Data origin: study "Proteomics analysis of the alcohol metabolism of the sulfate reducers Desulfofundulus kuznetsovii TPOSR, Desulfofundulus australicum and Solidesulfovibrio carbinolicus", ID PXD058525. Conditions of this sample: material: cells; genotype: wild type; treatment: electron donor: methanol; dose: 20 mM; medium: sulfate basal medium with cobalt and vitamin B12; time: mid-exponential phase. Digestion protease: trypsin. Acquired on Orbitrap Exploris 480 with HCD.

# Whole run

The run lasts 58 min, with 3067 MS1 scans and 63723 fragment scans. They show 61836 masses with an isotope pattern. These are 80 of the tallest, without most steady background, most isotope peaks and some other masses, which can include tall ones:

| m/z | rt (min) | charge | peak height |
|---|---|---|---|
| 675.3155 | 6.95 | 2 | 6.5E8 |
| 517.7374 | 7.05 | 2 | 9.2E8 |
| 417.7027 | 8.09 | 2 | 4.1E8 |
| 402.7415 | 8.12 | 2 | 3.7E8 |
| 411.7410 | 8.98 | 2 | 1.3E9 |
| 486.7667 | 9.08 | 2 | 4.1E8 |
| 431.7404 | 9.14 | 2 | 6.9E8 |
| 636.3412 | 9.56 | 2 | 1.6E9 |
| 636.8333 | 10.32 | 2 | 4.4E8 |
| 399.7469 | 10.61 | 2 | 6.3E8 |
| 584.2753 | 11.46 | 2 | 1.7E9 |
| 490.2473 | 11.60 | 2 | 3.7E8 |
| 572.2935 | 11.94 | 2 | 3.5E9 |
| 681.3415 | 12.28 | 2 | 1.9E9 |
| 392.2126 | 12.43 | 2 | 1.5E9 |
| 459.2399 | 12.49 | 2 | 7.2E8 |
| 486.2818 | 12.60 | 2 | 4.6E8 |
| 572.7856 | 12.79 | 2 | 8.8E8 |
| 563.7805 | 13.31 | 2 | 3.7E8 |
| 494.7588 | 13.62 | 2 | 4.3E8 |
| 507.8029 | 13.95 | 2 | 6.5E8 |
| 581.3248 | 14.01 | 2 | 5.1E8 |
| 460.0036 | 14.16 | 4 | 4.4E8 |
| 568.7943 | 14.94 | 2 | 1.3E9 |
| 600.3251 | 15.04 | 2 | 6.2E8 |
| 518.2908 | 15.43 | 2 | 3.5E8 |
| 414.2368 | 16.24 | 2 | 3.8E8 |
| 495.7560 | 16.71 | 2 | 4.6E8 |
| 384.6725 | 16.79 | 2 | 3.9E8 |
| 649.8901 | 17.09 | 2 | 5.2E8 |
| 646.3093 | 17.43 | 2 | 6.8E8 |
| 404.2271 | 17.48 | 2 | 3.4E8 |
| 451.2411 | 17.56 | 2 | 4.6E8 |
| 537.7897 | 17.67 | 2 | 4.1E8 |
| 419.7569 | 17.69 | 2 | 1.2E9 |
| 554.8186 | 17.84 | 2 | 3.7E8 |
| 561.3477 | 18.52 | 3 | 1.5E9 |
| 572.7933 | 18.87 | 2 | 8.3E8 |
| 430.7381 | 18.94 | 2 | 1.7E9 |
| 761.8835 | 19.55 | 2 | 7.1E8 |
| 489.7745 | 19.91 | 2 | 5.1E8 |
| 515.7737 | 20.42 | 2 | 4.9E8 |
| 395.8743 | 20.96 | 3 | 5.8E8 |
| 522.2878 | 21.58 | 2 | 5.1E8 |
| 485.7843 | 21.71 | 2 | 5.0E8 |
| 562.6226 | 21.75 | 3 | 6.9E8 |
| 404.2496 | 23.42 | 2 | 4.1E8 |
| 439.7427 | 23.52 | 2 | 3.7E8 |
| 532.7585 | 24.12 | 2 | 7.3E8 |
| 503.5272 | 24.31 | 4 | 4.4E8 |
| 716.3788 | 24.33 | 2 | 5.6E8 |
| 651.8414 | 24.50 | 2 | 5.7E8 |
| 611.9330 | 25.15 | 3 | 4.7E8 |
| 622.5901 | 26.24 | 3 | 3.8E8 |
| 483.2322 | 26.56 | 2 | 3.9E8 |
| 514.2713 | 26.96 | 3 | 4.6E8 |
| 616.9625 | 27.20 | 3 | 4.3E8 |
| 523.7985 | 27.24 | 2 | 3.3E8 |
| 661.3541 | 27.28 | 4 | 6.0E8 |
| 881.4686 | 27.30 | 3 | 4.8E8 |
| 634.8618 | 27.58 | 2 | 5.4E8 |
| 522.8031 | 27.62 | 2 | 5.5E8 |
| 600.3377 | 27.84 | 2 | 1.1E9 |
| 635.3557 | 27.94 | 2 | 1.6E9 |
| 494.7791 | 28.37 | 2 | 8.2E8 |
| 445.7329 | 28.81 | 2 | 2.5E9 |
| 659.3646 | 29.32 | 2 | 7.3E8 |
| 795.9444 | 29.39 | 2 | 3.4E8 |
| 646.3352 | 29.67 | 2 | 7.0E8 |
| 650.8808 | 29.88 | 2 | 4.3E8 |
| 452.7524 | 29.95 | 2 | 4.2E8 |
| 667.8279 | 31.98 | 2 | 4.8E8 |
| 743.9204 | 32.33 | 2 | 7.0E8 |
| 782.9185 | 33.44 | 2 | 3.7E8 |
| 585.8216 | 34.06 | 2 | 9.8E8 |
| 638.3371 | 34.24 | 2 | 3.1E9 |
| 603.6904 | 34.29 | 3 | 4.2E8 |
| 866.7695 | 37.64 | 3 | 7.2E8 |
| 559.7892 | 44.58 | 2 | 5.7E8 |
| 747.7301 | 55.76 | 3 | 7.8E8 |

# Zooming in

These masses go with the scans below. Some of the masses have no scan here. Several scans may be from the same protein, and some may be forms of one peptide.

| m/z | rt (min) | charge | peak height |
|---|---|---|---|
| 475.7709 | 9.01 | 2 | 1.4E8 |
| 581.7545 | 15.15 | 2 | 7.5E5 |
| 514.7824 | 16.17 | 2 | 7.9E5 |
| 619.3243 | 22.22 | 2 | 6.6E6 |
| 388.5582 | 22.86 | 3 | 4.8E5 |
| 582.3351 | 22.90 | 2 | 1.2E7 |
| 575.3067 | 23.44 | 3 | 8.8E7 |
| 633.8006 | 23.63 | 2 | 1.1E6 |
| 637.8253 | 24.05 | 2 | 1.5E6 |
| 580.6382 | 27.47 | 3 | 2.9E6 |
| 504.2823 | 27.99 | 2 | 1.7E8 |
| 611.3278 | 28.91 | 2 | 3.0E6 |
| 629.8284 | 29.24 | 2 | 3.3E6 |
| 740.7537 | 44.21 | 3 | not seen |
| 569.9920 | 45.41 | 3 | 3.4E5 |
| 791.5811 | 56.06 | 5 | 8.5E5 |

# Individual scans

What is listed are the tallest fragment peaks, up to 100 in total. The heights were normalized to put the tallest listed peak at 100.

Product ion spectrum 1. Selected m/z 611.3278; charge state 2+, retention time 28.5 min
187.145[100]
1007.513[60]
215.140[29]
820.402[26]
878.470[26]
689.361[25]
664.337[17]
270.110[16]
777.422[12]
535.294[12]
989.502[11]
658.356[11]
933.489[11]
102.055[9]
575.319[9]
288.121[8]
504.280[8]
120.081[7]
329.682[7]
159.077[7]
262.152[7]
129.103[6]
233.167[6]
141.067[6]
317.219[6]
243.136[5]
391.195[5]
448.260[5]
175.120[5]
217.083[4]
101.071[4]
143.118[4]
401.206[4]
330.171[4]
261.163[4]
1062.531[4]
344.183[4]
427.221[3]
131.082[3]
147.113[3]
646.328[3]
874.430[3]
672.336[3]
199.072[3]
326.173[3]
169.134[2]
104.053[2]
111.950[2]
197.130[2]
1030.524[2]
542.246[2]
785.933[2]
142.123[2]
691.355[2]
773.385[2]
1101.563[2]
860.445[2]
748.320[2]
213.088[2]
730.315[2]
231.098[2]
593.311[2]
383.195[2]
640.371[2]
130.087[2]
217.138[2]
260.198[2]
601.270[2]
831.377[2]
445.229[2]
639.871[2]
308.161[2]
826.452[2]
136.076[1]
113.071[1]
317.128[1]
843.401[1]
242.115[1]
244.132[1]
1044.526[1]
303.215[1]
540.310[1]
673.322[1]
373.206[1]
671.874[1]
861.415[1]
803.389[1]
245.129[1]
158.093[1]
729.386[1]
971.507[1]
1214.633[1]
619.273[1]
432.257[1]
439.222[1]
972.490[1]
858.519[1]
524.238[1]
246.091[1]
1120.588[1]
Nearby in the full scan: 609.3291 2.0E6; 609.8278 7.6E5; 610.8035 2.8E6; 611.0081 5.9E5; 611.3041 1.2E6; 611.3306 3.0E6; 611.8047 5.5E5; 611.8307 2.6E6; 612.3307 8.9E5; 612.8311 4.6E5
Candidates, best first:
* TIETIESMGLK | 99%
Peak assignments: 102.06 [E immonium], 104.05 [M immonium], 129.10 [y1-H2O], 130.09 [y1-NH3], 147.11 [y1], 187.15 [a2], 197.13 [b2-H2O], 199.07 [int(ES-H2O)], 213.09 [int(ET-H2O)], 215.14 [b2], 217.08 [int(ES)], 231.10 [int(ET)], 243.14 [int(IE)], 260.20 [y2], 317.22 [y3], 326.17 [b3-H2O], 344.18 [b3], 427.22 [b4-H2O], 445.23 [b4], 448.26 [y4], 535.29 [y5], 540.31 [b5-H2O], 646.33 [y6-H2O], 664.34 [y6], 777.42 [y7], 878.47 [y8], 989.50 [y9-H2O], 1007.51 [y9], 1120.59 [y10]
Likely co-fragmented peptide: ASELMNALESR/2 at m/z 610.80, with 159.08 [b2], 175.12 [y1], 262.15 [y2], 288.12 [b3], 391.20 [y3], 401.21 [b4], 504.28 [y4], 575.32 [y5], 689.36 [y6], 820.40 [y7], 933.49 [y8], 1062.53 [y9]

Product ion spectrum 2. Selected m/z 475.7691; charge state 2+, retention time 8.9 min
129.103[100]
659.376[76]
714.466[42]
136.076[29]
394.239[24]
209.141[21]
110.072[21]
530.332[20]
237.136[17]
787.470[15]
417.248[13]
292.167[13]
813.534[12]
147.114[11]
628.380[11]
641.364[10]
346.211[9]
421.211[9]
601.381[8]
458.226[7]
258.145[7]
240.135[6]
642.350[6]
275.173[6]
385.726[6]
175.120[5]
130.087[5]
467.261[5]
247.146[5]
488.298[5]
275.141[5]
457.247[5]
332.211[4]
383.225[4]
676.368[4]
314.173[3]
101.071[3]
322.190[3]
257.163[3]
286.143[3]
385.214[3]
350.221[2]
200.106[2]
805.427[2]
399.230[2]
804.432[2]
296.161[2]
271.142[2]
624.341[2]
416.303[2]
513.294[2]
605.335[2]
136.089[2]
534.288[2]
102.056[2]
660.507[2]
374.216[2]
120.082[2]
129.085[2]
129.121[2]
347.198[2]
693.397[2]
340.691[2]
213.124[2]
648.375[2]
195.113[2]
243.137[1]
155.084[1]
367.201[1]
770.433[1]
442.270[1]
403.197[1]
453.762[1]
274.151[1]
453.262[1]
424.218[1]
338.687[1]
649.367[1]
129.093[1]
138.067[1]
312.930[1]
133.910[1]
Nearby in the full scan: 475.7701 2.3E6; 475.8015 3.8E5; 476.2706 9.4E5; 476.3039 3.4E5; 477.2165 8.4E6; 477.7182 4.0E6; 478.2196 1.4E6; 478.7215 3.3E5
Candidates, best first:
* YKELAAQK | 90%
Peak assignments: 101.07 [Q immonium], 102.06 [E immonium], 129.10 [y1-H2O], 130.09 [y1-NH3], 136.08 [Y immonium], 147.11 [y1], 200.11 [int(AQ)], 243.14 [int(EL)], 257.16 [y2-H2O], 258.15 [y2-NH3], 271.14 [int(AAQ)], 275.14 [b2-NH3], 275.17 [y2], 292.17 [b2], 296.16 [int(ELA-H2O)], 314.17 [int(ELA)], 338.69 [b6^2], 346.21 [y3], 385.73 [y7-NH3^2], 394.24 [y7^2], 403.20 [b3-H2O], 417.25 [y4], 421.21 [b3], 442.27 [int(KELA)], 467.26 [parent-NH3^2], 530.33 [y5], 605.34 [b5], 641.36 [y6-H2O], 642.35 [y6-NH3], 648.38 [a6], 659.38 [y6], 676.37 [b6], 787.47 [y7], 804.43 [b7]
Likely co-fragmented peptide: HVLLAGGKR/2 at m/z 475.80, with 175.12 [y1], 237.14 [b2], 350.22 [b3], 488.30 [y5], 601.38 [y6], 714.47 [y7], 813.53 [y8]

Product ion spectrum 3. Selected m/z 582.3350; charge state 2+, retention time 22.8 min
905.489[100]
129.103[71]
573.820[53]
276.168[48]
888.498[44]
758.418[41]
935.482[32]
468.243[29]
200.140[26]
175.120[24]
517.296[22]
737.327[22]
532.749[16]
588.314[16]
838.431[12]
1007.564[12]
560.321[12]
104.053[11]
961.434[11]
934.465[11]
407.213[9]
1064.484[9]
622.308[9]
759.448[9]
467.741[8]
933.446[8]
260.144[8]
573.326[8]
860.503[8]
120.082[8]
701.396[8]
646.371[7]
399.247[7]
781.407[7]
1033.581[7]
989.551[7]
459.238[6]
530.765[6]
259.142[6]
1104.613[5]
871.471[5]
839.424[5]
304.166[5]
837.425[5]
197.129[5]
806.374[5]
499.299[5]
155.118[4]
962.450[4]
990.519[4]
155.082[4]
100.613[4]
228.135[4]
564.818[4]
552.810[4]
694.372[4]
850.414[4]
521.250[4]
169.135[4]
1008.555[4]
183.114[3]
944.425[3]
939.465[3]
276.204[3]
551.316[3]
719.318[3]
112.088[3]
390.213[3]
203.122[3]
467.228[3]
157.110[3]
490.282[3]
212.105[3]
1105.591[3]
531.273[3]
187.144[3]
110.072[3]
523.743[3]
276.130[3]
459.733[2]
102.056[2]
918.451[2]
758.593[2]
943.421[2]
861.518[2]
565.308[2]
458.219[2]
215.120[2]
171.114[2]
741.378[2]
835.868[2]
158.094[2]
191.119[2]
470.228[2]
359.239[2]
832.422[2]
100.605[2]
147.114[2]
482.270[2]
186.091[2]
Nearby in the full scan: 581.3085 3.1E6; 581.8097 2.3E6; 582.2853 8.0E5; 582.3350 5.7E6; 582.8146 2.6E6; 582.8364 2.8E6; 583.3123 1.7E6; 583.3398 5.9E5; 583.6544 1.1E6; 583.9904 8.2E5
Candidates, best first:
* RTLQFLETR | 99%
Peak assignments: 102.06 [E immonium], 112.09 [R-NH3 immonium], 120.08 [F immonium], 157.11 [y1-H2O], 158.09 [y1-NH3], 175.12 [y1], 259.14 [y2-NH3], 276.17 [y2], 482.27 [b4-NH3], 499.30 [b4], 573.33 [parent-H2O^2], 573.82 [parent-NH3^2], 646.37 [b5], 759.45 [b6], 860.50 [a7], 871.47 [b7-NH3], 888.50 [b7], 989.55 [b8], 990.52 [y8-NH3], 1007.56 [y8]
Likely co-fragmented peptide: MKFGLGQVER/2 at m/z 582.82, with 260.14 [b2], 407.21 [b3], 588.31 [y5], 701.40 [y6], 758.42 [y7], 905.49 [y8], 1033.58 [y9]

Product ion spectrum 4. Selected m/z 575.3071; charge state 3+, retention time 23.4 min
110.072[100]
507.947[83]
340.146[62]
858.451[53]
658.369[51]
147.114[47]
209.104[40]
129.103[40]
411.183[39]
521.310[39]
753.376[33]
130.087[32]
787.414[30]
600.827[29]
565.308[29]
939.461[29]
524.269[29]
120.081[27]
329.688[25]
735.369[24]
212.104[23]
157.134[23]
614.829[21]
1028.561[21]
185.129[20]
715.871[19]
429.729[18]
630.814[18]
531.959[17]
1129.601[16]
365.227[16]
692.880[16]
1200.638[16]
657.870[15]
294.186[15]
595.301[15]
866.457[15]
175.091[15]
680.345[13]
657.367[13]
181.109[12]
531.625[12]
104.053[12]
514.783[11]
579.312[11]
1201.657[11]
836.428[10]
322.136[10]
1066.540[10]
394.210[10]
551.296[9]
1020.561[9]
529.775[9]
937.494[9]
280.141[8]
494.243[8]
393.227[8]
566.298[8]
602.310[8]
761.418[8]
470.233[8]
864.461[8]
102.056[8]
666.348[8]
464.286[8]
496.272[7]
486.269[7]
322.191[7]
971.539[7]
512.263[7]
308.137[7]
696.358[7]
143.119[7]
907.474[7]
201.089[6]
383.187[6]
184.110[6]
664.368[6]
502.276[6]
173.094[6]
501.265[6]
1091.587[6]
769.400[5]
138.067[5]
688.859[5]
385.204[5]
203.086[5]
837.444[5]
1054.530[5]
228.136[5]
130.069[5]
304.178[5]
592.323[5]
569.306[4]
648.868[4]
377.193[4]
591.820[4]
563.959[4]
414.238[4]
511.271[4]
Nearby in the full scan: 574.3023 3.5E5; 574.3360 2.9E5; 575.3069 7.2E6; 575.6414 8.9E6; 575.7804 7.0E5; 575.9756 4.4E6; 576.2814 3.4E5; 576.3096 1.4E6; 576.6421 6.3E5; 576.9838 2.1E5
Candidates, best first:
* MAHAIATGLAEHGVAFK | 99%
Peak assignments: 102.06 [E immonium], 104.05 [M immonium], 110.07 [H immonium], 120.08 [F immonium], 129.10 [y1-H2O], 130.09 [y1-NH3], 147.11 [y1], 157.13 [int(AI-CO)], 173.09 [int(AT)], 175.09 [a2], 181.11 [int(AH-CO)], 185.13 [int(AI)], 201.09 [int(AE)], 203.09 [b2], 209.10 [int(AH)], 228.14 [int(GVA)], 280.14 [int(AHA)], 294.19 [y2], 322.14 [b3-H2O], 322.19 [int(HAI)], 329.69 [y6^2], 340.15 [b3], 377.19 [b8^2], 383.19 [a4], 385.20 [y7-H2O^2], 393.23 [int(AHAI)], 394.21 [y7^2], 411.18 [b4], 429.73 [y8^2], 464.29 [y4], 486.27 [y9^2], 496.27 [a5], 507.95 [y15^3], 514.78 [y10^2], 521.31 [y5], 524.27 [b5], 531.63 [y16^3], 531.96 [y16^3+i], 565.31 [y11^2], 569.31 [parent-H2O^3], 591.82 [y12-H2O^2], 592.32 [y12-H2O^2+i], 595.30 [b6], 600.83 [y12^2], 602.31 [b12^2], 630.81 [b13^2], 657.37 [y13^2], 657.87 [y13^2+i], 658.37 [y6], 680.35 [b14^2], 692.88 [y14^2], 696.36 [b7], 715.87 [b15^2], 735.37 [b8-H2O], 753.38 [b8], 761.42 [y15^2], 769.40 [y7-H2O], 787.41 [y7], 858.45 [y8], 866.46 [b9], 937.49 [b10], 971.54 [y9], 1028.56 [y10], 1066.54 [b11], 1129.60 [y11], 1200.64 [y12]

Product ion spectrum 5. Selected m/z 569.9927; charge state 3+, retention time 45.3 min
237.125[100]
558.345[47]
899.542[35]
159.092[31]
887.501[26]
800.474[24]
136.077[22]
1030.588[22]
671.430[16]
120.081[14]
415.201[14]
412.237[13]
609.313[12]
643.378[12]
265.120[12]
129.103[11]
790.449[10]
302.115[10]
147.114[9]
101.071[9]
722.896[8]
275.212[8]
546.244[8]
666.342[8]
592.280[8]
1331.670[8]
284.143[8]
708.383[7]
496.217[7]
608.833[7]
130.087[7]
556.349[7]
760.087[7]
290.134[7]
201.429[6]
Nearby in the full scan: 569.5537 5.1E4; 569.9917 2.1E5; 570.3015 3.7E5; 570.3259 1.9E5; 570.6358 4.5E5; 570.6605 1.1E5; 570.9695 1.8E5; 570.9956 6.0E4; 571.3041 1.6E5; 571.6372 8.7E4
Candidates, best first:
* YFANIVLPFSPIAQK | 99%
Peak assignments: 101.07 [Q immonium], 120.08 [F immonium], 129.10 [y1-H2O], 130.09 [y1-NH3], 136.08 [Y immonium], 147.11 [y1], 496.22 [b4], 556.35 [y5], 592.28 [b5-NH3], 609.31 [b5], 643.38 [y6], 708.38 [b6], 790.45 [y7], 887.50 [y8]
Likely co-fragmented peptide: TYLDWMVELPWKK/3 at m/z 570.30, with 265.12 [b2], 275.21 [y2], 558.35 [y4], 671.43 [y5], 800.47 [y6], 899.54 [y7]

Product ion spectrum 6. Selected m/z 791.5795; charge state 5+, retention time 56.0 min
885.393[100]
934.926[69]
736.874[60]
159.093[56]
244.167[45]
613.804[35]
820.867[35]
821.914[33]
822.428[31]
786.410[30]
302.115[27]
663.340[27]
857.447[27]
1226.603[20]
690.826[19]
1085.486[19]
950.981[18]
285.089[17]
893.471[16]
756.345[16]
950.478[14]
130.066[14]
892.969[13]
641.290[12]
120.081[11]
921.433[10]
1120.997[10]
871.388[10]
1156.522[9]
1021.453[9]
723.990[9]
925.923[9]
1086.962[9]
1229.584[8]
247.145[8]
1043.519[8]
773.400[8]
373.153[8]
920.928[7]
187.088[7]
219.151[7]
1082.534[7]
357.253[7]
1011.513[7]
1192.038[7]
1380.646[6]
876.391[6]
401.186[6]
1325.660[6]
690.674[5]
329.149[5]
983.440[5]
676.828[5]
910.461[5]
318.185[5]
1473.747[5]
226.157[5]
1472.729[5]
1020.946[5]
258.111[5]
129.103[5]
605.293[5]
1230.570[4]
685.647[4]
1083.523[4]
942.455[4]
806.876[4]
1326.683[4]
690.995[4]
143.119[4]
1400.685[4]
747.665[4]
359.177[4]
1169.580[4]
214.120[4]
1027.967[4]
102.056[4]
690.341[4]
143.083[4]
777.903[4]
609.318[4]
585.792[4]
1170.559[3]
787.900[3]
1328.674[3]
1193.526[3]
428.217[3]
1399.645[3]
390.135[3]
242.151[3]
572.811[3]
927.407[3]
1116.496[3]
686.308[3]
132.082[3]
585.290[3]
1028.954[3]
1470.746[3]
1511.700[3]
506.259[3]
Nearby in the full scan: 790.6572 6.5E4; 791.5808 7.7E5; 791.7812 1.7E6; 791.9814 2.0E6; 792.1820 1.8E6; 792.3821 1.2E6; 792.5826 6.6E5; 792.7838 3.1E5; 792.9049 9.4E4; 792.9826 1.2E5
Candidates, best first:
* LMNLHAFDHSDVMEEVWDAAAVFVGSATHNNGMLPK | 99%
Peak assignments: 102.06 [E immonium], 120.08 [F immonium], 129.10 [y1-H2O], 143.08 [int(AA)], 159.09 [W immonium], 214.12 [int(AAA)], 219.15 [int(VF-CO)], 226.16 [y2-H2O], 242.15 [int(AAV)], 244.17 [y2], 247.15 [int(VF)], 258.11 [int(DAA)], 302.12 [int(WD)], 318.19 [int(AVF)], 329.15 [int(DAAA)], 357.25 [y3], 359.18 [b3], 373.15 [int(WDA)], 390.14 [int(MEE)], 401.19 [int(VWD)], 506.26 [y9^2], 585.29 [y11^2], 585.79 [y11^2+i], 605.29 [y12-NH3^2], 609.32 [b5], 613.80 [y12^2], 641.29 [b11^2], 663.34 [y13^2], 685.65 [b17^3], 690.83 [b12^2], 723.99 [b18^3], 736.87 [y14^2], 747.67 [b19^3], 756.35 [b13^2], 773.40 [y7], 777.90 [y15-NH3^2], 786.41 [y15^2], 820.87 [b14^2], 857.45 [y17^2], 876.39 [b15-H2O^2], 885.39 [b15^2], 892.97 [y18^2], 893.47 [y18^2+i], 910.46 [y8], 925.92 [b16-H2O^2], 934.93 [b16^2], 942.46 [b8], 950.48 [y19^2], 950.98 [y19^2+i], 1011.51 [y9], 1027.97 [b17^2], 1043.52 [y20^2], 1082.53 [y10], 1085.49 [b18^2], 1121.00 [b19^2], 1156.52 [b20^2], 1169.58 [y11], 1192.04 [b21^2], 1226.60 [y12], 1325.66 [y13], 1380.65 [b12], 1472.73 [y14], 1511.70 [b13]

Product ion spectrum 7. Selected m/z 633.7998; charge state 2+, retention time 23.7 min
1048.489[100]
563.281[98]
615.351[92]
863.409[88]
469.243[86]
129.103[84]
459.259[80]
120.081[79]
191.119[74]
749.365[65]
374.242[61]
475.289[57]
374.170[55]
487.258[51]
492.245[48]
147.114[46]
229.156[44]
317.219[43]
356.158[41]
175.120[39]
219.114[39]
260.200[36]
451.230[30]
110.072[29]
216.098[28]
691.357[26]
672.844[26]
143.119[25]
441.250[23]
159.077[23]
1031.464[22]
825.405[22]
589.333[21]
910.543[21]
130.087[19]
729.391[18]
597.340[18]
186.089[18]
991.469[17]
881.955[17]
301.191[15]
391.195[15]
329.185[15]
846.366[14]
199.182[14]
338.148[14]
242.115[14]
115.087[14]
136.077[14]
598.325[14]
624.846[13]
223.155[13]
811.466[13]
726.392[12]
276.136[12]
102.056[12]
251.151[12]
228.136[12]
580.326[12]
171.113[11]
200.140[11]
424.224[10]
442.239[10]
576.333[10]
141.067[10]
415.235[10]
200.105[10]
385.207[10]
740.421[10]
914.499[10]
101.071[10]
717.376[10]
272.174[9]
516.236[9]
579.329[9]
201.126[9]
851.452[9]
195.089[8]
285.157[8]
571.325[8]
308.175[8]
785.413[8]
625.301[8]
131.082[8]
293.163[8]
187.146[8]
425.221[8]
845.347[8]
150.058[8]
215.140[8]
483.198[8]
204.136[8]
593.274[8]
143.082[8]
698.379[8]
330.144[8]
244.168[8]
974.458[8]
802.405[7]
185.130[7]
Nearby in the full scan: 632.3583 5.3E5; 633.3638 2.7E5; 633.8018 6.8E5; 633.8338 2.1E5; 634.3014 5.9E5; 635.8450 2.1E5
Candidates, best first:
* AFGQNWATSER | 99%
Peak assignments: 101.07 [Q immonium], 102.06 [E immonium], 120.08 [F immonium], 175.12 [y1], 191.12 [a2], 219.11 [b2], 276.14 [b3], 374.17 [y3-NH3], 391.20 [y3], 492.25 [y4], 516.24 [y9-NH3^2], 563.28 [y5], 749.37 [y6], 863.41 [y7], 991.47 [y8], 1031.46 [y9-NH3], 1048.49 [y9]

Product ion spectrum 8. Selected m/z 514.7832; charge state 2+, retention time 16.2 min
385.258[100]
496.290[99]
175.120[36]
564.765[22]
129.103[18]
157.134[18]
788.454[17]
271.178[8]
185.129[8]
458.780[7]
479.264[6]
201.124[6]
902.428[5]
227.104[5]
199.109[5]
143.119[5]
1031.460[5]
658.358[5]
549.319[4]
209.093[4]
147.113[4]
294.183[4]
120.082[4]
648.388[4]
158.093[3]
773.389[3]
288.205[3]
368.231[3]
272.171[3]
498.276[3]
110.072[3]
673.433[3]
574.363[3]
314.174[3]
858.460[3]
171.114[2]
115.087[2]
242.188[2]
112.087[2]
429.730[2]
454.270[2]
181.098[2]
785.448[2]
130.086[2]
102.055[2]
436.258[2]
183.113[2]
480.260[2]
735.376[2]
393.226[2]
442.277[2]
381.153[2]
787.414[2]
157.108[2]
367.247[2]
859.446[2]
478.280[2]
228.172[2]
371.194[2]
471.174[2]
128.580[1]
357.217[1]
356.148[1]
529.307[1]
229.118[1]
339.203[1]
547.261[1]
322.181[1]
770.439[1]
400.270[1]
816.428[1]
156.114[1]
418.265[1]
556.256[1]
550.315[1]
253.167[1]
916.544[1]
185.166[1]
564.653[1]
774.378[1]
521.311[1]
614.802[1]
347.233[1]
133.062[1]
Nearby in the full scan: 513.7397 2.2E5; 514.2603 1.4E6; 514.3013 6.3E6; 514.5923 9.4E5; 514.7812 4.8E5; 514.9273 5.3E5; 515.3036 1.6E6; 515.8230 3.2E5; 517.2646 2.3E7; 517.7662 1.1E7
Against scan 4, this peptide measures about 695.35 Da lighter. The peaks in common include that scan's y1, y2, y5, y7 and y8^2. Shifted by that mass: that scan's b9 to 171.11 (b2 here), b11 to 371.19 (b4 here).
Candidates, best first:
* GLAEHGVAFK | 75%
* another sequence or form | 25%
Peak assignments: 102.06 [E immonium], 110.07 [H immonium], 120.08 [F immonium], 129.10 [y1-H2O], 130.09 [y1-NH3], 143.12 [a2], 147.11 [y1], 171.11 [b2], 294.18 [y2], 371.19 [b4], 429.73 [y8^2], 521.31 [y5], 547.26 [b6-H2O], 735.38 [b8], 787.41 [y7]

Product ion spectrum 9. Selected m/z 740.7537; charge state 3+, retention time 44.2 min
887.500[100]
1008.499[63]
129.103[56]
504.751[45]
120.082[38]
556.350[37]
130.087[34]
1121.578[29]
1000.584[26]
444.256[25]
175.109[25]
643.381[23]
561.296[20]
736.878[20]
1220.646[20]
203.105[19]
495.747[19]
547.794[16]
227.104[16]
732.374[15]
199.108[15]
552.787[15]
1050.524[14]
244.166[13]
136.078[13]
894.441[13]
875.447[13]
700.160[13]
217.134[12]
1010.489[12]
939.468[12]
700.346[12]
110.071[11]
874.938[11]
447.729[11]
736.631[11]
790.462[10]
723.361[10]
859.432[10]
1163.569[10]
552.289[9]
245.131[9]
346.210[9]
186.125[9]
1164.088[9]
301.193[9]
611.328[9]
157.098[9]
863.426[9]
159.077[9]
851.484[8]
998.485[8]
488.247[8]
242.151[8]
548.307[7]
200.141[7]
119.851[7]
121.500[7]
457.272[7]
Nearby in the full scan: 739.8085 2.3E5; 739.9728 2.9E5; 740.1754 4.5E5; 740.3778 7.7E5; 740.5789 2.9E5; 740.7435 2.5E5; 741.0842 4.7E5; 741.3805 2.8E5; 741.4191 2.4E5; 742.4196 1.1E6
Against scan 5, this peptide measures about 512.28 Da heavier. Recurring here: scan 5's y5, y6 and y8. Shifted by that mass: scan 5's b4 to 1008.50 (b8 here), b5 to 1121.58 (b9 here), b6 to 1220.65 (b10 here).
Candidates, best first:
* QLDRYFANIVLPFSPIAQK | 90%
Peak assignments: 120.08 [F immonium], 129.10 [y1-H2O], 130.09 [y1-NH3], 136.08 [Y immonium], 217.13 [int(PF-CO)], 242.15 [b2], 245.13 [int(PF)], 346.21 [y3], 444.26 [y8^2], 447.73 [b7^2], 495.75 [b8-H2O^2], 504.75 [b8^2], 552.29 [b9-H2O^2], 552.79 [b9-NH3^2], 556.35 [y5], 561.30 [b9^2], 643.38 [y6], 887.50 [y8], 894.44 [b7], 1000.58 [y9], 1008.50 [b8], 1121.58 [b9], 1220.65 [b10]

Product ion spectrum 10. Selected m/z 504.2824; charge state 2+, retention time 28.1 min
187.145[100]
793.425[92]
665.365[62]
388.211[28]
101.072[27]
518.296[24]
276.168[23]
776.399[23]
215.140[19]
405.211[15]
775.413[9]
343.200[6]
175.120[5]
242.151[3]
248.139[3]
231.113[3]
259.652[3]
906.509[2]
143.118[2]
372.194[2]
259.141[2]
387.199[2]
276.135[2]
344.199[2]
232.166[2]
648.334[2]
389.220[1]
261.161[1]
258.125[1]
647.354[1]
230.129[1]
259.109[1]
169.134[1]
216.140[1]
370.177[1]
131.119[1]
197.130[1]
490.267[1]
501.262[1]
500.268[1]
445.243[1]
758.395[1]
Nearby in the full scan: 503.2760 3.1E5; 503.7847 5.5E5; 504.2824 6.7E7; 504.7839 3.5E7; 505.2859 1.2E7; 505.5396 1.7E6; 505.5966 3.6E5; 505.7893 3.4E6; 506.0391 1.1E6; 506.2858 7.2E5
Against scan 3, the neutral mass is about 156.11 Da lighter. Shared peaks include that scan's y1 and y2. Shifted by that mass: scan 3's b4 to 343.20 (b3 here), b5 to 490.27 (b4 here).
Candidates, best first:
* TLQFLETR | 99%
Peak assignments: 101.07 [Q immonium], 175.12 [y1], 187.15 [a2], 197.13 [b2-H2O], 215.14 [b2], 242.15 [int(LQ)], 248.14 [int(QF-CO)], 259.14 [y2-NH3], 259.65 [y4^2], 261.16 [int(FL)], 276.14 [int(QF)], 276.17 [y2], 343.20 [b3], 387.20 [y3-H2O], 388.21 [y6-H2O^2], 389.22 [int(LQF)], 405.21 [y3], 445.24 [y7-NH3^2], 490.27 [b4], 518.30 [y4], 647.35 [y5-H2O], 648.33 [y5-NH3], 665.37 [y5], 775.41 [y6-H2O], 776.40 [y6-NH3], 793.43 [y6], 906.51 [y7]

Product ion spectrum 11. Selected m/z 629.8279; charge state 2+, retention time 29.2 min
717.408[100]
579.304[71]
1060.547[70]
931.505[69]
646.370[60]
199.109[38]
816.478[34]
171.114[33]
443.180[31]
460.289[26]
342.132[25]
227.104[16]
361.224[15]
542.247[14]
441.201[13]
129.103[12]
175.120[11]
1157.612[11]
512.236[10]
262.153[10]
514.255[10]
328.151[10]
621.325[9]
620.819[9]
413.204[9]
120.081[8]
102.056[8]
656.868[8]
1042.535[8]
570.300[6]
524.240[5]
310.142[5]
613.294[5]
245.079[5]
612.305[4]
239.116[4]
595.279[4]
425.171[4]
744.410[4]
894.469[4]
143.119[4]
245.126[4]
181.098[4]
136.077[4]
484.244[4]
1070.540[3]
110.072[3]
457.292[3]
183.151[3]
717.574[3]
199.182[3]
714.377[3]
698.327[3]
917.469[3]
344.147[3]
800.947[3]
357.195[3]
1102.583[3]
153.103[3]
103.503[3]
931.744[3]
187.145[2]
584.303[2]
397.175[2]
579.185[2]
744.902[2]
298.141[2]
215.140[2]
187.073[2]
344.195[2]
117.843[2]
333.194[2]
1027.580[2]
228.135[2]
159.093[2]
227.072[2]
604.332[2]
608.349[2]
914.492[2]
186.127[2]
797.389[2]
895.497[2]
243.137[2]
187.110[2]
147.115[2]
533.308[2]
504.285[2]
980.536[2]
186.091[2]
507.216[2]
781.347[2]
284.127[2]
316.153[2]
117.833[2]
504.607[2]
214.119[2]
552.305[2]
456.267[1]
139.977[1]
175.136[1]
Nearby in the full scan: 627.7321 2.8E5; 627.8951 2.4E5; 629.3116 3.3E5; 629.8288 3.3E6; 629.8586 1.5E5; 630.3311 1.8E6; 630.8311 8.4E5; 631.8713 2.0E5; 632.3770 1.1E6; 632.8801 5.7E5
Candidates, best first:
* TPEDVAWVVSR | 99%
Peak assignments: 102.06 [E immonium], 159.09 [W immonium], 171.11 [a2], 175.12 [y1], 181.10 [b2-H2O], 187.11 [int(VS)], 199.11 [b2], 227.10 [int(PE)], 245.08 [int(ED)], 245.13 [y2-NH3], 262.15 [y2], 310.14 [b3-H2O], 328.15 [b3], 342.13 [int(PED)], 344.15 [int(EDV)], 344.20 [y3-NH3], 357.20 [int(VAW)], 361.22 [y3], 425.17 [b4-H2O], 441.20 [int(PEDV)], 443.18 [b4], 460.29 [y4], 512.24 [int(PEDVA)], 514.26 [a5], 524.24 [b5-H2O], 542.25 [b5], 570.30 [y10-H2O^2], 579.30 [y10^2], 595.28 [b6-H2O], 620.82 [parent-H2O^2], 621.33 [parent-H2O^2+i], 646.37 [y5], 717.41 [y6], 816.48 [y7], 931.51 [y8], 1042.54 [y9-H2O], 1060.55 [y9], 1157.61 [y10]

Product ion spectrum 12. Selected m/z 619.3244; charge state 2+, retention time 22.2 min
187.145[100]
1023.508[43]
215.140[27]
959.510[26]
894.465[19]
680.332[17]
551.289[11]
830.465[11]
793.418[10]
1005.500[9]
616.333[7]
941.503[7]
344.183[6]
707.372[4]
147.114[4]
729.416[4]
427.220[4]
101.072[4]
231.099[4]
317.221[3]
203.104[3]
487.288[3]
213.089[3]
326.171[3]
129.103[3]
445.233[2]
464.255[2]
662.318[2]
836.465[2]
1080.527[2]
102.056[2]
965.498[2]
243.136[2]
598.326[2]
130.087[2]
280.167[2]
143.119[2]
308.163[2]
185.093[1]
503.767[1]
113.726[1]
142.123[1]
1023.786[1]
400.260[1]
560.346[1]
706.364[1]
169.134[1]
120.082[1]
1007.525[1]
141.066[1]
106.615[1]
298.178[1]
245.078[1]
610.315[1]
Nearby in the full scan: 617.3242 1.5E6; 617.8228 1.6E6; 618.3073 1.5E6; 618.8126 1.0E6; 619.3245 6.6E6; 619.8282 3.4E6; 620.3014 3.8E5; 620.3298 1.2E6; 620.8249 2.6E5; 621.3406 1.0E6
Against scan 1, the neutral mass is about 15.99 Da heavier. Recurring here: scan 1's b2, b3, b4, y1 and y3. Moved by the same mass: that scan's y4 to 464.26, y5 to 551.29, y6 to 680.33, y7 to 793.42, y8 to 894.47.
Candidates, best first:
* TIETIESM[Oxidation]GLK | 99%
Peak assignments: 102.06 [E immonium], 129.10 [y1-H2O], 130.09 [y1-NH3], 147.11 [y1], 187.15 [a2], 203.10 [int(ET-CO)], 213.09 [int(ET-H2O)], 215.14 [b2], 231.10 [int(ET)], 243.14 [int(IE)], 317.22 [y3], 326.17 [b3-H2O], 344.18 [b3], 400.26 [y4-CH4SO], 427.22 [b4-H2O], 445.23 [b4], 464.26 [y4], 487.29 [y5-CH4SO], 551.29 [y5], 610.32 [parent-H2O^2], 616.33 [y6-CH4SO], 662.32 [y6-H2O], 680.33 [y6], 729.42 [y7-CH4SO], 793.42 [y7], 830.47 [y8-CH4SO], 894.47 [y8], 959.51 [y9-CH4SO], 1005.50 [y9-H2O], 1023.51 [y9]

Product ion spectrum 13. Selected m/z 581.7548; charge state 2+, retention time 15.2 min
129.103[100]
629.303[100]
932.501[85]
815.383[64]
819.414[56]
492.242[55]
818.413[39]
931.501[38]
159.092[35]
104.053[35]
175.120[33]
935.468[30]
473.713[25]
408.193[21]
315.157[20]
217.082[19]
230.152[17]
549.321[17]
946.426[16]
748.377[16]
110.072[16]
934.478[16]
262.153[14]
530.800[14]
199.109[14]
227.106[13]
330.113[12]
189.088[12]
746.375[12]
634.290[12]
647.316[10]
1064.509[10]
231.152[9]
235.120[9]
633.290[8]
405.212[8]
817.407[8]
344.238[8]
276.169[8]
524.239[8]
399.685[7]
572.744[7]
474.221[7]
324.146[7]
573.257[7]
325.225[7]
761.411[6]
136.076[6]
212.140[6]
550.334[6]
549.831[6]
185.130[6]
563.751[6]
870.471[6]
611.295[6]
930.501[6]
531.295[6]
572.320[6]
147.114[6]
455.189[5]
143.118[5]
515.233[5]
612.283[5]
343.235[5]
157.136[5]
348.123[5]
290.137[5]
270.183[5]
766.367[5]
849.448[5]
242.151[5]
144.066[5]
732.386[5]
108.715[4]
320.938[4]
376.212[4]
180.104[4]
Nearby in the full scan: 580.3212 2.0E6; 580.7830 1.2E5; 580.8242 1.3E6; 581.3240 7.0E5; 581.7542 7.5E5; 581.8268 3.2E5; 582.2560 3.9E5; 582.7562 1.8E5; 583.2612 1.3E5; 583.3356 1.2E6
Candidates, best first:
* DTMWHSTER | 99%
Peak assignments: 104.05 [M immonium], 110.07 [H immonium], 159.09 [W immonium], 175.12 [y1], 189.09 [a2], 217.08 [b2], 315.16 [y5^2], 324.15 [int(WH)], 330.11 [b3-H2O], 348.12 [b3], 399.69 [y6-NH3^2], 405.21 [y3], 408.19 [y6^2], 455.19 [int(MWH)], 473.71 [y7^2], 492.24 [y4], 515.23 [y8-H2O^2], 524.24 [y8^2], 572.74 [parent-H2O^2], 611.30 [y5-H2O], 612.28 [y5-NH3], 629.30 [y5], 815.38 [y6], 946.43 [y7]

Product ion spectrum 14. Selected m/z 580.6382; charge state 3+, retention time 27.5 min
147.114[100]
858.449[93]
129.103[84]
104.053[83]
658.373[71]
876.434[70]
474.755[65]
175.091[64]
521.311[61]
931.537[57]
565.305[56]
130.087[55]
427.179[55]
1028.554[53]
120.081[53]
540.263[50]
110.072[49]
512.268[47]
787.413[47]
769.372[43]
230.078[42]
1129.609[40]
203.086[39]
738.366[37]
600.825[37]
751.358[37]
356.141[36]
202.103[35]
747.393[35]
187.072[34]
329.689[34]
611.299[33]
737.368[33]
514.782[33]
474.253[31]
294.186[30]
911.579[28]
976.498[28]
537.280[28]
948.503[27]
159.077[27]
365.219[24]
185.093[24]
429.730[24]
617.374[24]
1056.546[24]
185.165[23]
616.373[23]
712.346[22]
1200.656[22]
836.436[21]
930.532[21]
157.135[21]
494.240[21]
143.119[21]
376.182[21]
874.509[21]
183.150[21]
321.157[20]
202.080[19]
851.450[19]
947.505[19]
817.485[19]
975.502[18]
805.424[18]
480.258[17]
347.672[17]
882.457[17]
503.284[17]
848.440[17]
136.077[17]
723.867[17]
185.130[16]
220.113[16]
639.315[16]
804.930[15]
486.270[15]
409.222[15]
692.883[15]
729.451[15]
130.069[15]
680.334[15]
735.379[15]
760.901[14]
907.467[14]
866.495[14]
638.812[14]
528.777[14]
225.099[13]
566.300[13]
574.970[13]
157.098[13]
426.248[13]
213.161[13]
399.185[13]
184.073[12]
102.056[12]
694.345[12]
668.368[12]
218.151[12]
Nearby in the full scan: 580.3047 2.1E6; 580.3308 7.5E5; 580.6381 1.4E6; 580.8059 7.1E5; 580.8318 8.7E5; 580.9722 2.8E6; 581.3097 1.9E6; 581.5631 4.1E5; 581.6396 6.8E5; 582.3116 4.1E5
Against scan 4, the neutral mass is about 15.99 Da heavier. Shared peaks include that scan's y9^2, y10, y10^2, y11, y11^2, y12, y12^2 and y14^2. Moved by the same mass: that scan's b3 to 356.14, b4 to 427.18, b5 to 540.26, b6 to 611.30, b7 to 712.35.
Candidates, best first:
* M[Oxidation]AHAIATGLAEHGVAFK | 95%
Peak assignments: 102.06 [E immonium], 104.05 [M immonium], 110.07 [H immonium], 120.08 [F immonium], 129.10 [y1-H2O], 130.09 [y1-NH3], 147.11 [y1], 157.10 [int(GV)], 157.14 [int(AI-CO)], 159.08 [int(TG)], 185.13 [int(AI)], 294.19 [y2], 329.69 [y6^2], 347.67 [b7-H2O^2], 356.14 [b3], 365.22 [y3], 376.18 [b8-H2O^2], 399.19 [a4], 427.18 [b4], 429.73 [y8^2], 486.27 [y9^2], 512.27 [a5], 514.78 [y10^2], 521.31 [y5], 540.26 [b5], 565.31 [y11^2], 574.97 [parent-NH3^3], 600.83 [y12^2], 611.30 [b6], 638.81 [b13^2], 639.32 [b13^2+i], 658.37 [y6], 692.88 [y14^2], 694.35 [b7-H2O], 712.35 [b7], 723.87 [b15^2], 751.36 [b8-H2O], 769.37 [b8], 787.41 [y7], 858.45 [y8], 882.46 [b9], 1028.55 [y10], 1129.61 [y11], 1200.66 [y12]

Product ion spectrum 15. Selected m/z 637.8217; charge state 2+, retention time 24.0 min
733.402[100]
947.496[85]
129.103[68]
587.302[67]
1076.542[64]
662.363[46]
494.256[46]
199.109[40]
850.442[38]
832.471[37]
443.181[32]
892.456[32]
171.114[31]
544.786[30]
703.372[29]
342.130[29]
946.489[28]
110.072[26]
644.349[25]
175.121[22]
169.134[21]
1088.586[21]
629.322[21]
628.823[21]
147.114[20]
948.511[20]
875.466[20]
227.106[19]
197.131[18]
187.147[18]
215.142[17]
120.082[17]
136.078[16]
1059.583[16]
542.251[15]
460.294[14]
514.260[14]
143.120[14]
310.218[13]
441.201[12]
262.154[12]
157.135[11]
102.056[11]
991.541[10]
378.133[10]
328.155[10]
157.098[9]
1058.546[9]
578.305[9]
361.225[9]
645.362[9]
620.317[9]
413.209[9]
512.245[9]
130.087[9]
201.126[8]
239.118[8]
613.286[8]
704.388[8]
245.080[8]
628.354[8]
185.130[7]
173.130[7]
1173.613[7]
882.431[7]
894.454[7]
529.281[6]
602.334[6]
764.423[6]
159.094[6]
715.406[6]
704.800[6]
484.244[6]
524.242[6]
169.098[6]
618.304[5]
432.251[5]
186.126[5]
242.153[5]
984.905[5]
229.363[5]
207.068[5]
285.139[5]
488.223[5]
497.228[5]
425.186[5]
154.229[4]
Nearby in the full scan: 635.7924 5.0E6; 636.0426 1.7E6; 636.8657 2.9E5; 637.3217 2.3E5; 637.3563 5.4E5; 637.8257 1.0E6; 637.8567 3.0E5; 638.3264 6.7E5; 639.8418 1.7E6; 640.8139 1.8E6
Compared with scan 11, this peptide measures about 15.99 Da heavier. The peaks in common include scan 11's b2, b3, b4, b5, y1, y2, y3 and y4. Moved by the same mass: scan 11's y5 to 662.36, y6 to 733.40, y7 to 832.47, y8 to 947.50, y9 to 1076.54.
Candidates, best first:
* TPEDVAW[Oxidation]VVSR | 90%
Peak assignments: 102.06 [E immonium], 159.09 [W immonium], 171.11 [a2], 175.12 [y1], 199.11 [b2], 227.11 [int(PE)], 245.08 [int(ED)], 262.15 [y2], 328.16 [b3], 342.13 [int(PED)], 361.23 [y3], 441.20 [int(PEDV)], 443.18 [b4], 460.29 [y4], 524.24 [b5-H2O], 542.25 [b5], 578.31 [y10-H2O^2], 587.30 [y10^2], 613.29 [b6], 628.82 [parent-H2O^2], 629.32 [parent-NH3^2], 644.35 [y5-H2O], 662.36 [y5], 715.41 [y6-H2O], 733.40 [y6], 832.47 [y7], 947.50 [y8], 1058.55 [y9-H2O], 1076.54 [y9], 1173.61 [y10]

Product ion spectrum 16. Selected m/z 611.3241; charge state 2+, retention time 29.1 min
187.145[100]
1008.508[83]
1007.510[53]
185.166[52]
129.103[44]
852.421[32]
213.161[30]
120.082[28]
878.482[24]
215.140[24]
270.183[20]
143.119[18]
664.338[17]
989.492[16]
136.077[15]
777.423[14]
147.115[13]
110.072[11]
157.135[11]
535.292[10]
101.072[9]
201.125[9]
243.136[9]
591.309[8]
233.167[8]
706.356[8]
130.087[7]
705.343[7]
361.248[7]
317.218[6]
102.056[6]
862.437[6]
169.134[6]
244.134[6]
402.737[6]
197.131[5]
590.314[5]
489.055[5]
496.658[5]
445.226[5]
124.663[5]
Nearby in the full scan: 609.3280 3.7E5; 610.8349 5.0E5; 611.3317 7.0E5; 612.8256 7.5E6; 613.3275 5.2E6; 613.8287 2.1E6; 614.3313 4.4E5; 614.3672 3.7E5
Same precursor as scan 1. The peaks in common include that scan's b4, y1, y3, y5, y6, y7, y8 and y9.
Candidates, best first:
* TIETIESMGLK | 99%
Peak assignments: 102.06 [E immonium], 129.10 [y1-H2O], 130.09 [y1-NH3], 147.12 [y1], 187.15 [a2], 197.13 [b2-H2O], 215.14 [b2], 317.22 [y3], 445.23 [b4], 535.29 [y5], 664.34 [y6], 777.42 [y7], 878.48 [y8], 989.49 [y9-H2O], 1007.51 [y9]

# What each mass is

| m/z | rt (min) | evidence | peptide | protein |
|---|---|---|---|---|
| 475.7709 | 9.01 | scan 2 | YKELAAQK | MBL fold metallo-hydrolase (A0A4P6HJ40) |
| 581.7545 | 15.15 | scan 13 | DTMWHSTER | MBL fold metallo-hydrolase (A0A4P6HJ40) |
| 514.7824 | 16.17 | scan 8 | GLAEHGVAFK (uncertain) | MBL fold metallo-hydrolase (A0A4P6HJ40), if the peptide is right |
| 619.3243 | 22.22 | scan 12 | TIETIESM[Oxidation]GLK | MBL fold metallo-hydrolase (A0A4P6HJ40) |
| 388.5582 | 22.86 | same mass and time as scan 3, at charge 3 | RTLQFLETR | MBL fold metallo-hydrolase (A0A4P6HJ40) |
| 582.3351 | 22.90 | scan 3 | RTLQFLETR | MBL fold metallo-hydrolase (A0A4P6HJ40) |
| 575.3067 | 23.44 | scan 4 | MAHAIATGLAEHGVAFK | MBL fold metallo-hydrolase (A0A4P6HJ40) |
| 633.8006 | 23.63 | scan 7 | AFGQNWATSER | MBL fold metallo-hydrolase (A0A4P6HJ40) |
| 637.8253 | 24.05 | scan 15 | TPEDVAW[Oxidation]VVSR | MBL fold metallo-hydrolase (A0A4P6HJ40) |
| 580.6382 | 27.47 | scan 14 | M[Oxidation]AHAIATGLAEHGVAFK | MBL fold metallo-hydrolase (A0A4P6HJ40) |
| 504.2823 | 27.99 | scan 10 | TLQFLETR | MBL fold metallo-hydrolase (A0A4P6HJ40) |
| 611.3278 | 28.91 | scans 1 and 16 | TIETIESMGLK | MBL fold metallo-hydrolase (A0A4P6HJ40) |
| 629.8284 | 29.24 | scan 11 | TPEDVAWVVSR | MBL fold metallo-hydrolase (A0A4P6HJ40) |
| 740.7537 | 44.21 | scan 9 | QLDRYFANIVLPFSPIAQK | MBL fold metallo-hydrolase (A0A4P6HJ40) |
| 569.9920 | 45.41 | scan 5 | YFANIVLPFSPIAQK | MBL fold metallo-hydrolase (A0A4P6HJ40) |
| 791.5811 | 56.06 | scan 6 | LMNLHAFDHSDVMEEVWDAAAVFVGSATHNNGMLPK | MBL fold metallo-hydrolase (A0A4P6HJ40) |

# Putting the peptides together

- Scans 1, 2, 3, 4, 5, 6, 7, 9, 10, 11, 12, 13, 14, 15 and 16: 11 peptides of MBL fold metallo-hydrolase (C3Y92_04040, A0A4P6HJ40, Solidesulfovibrio carbinolicus). These scans cover residues 135-143, 166-176, 189-218, 232-250 and 260-321 of its 402 residues. Scan 8 may belong here too.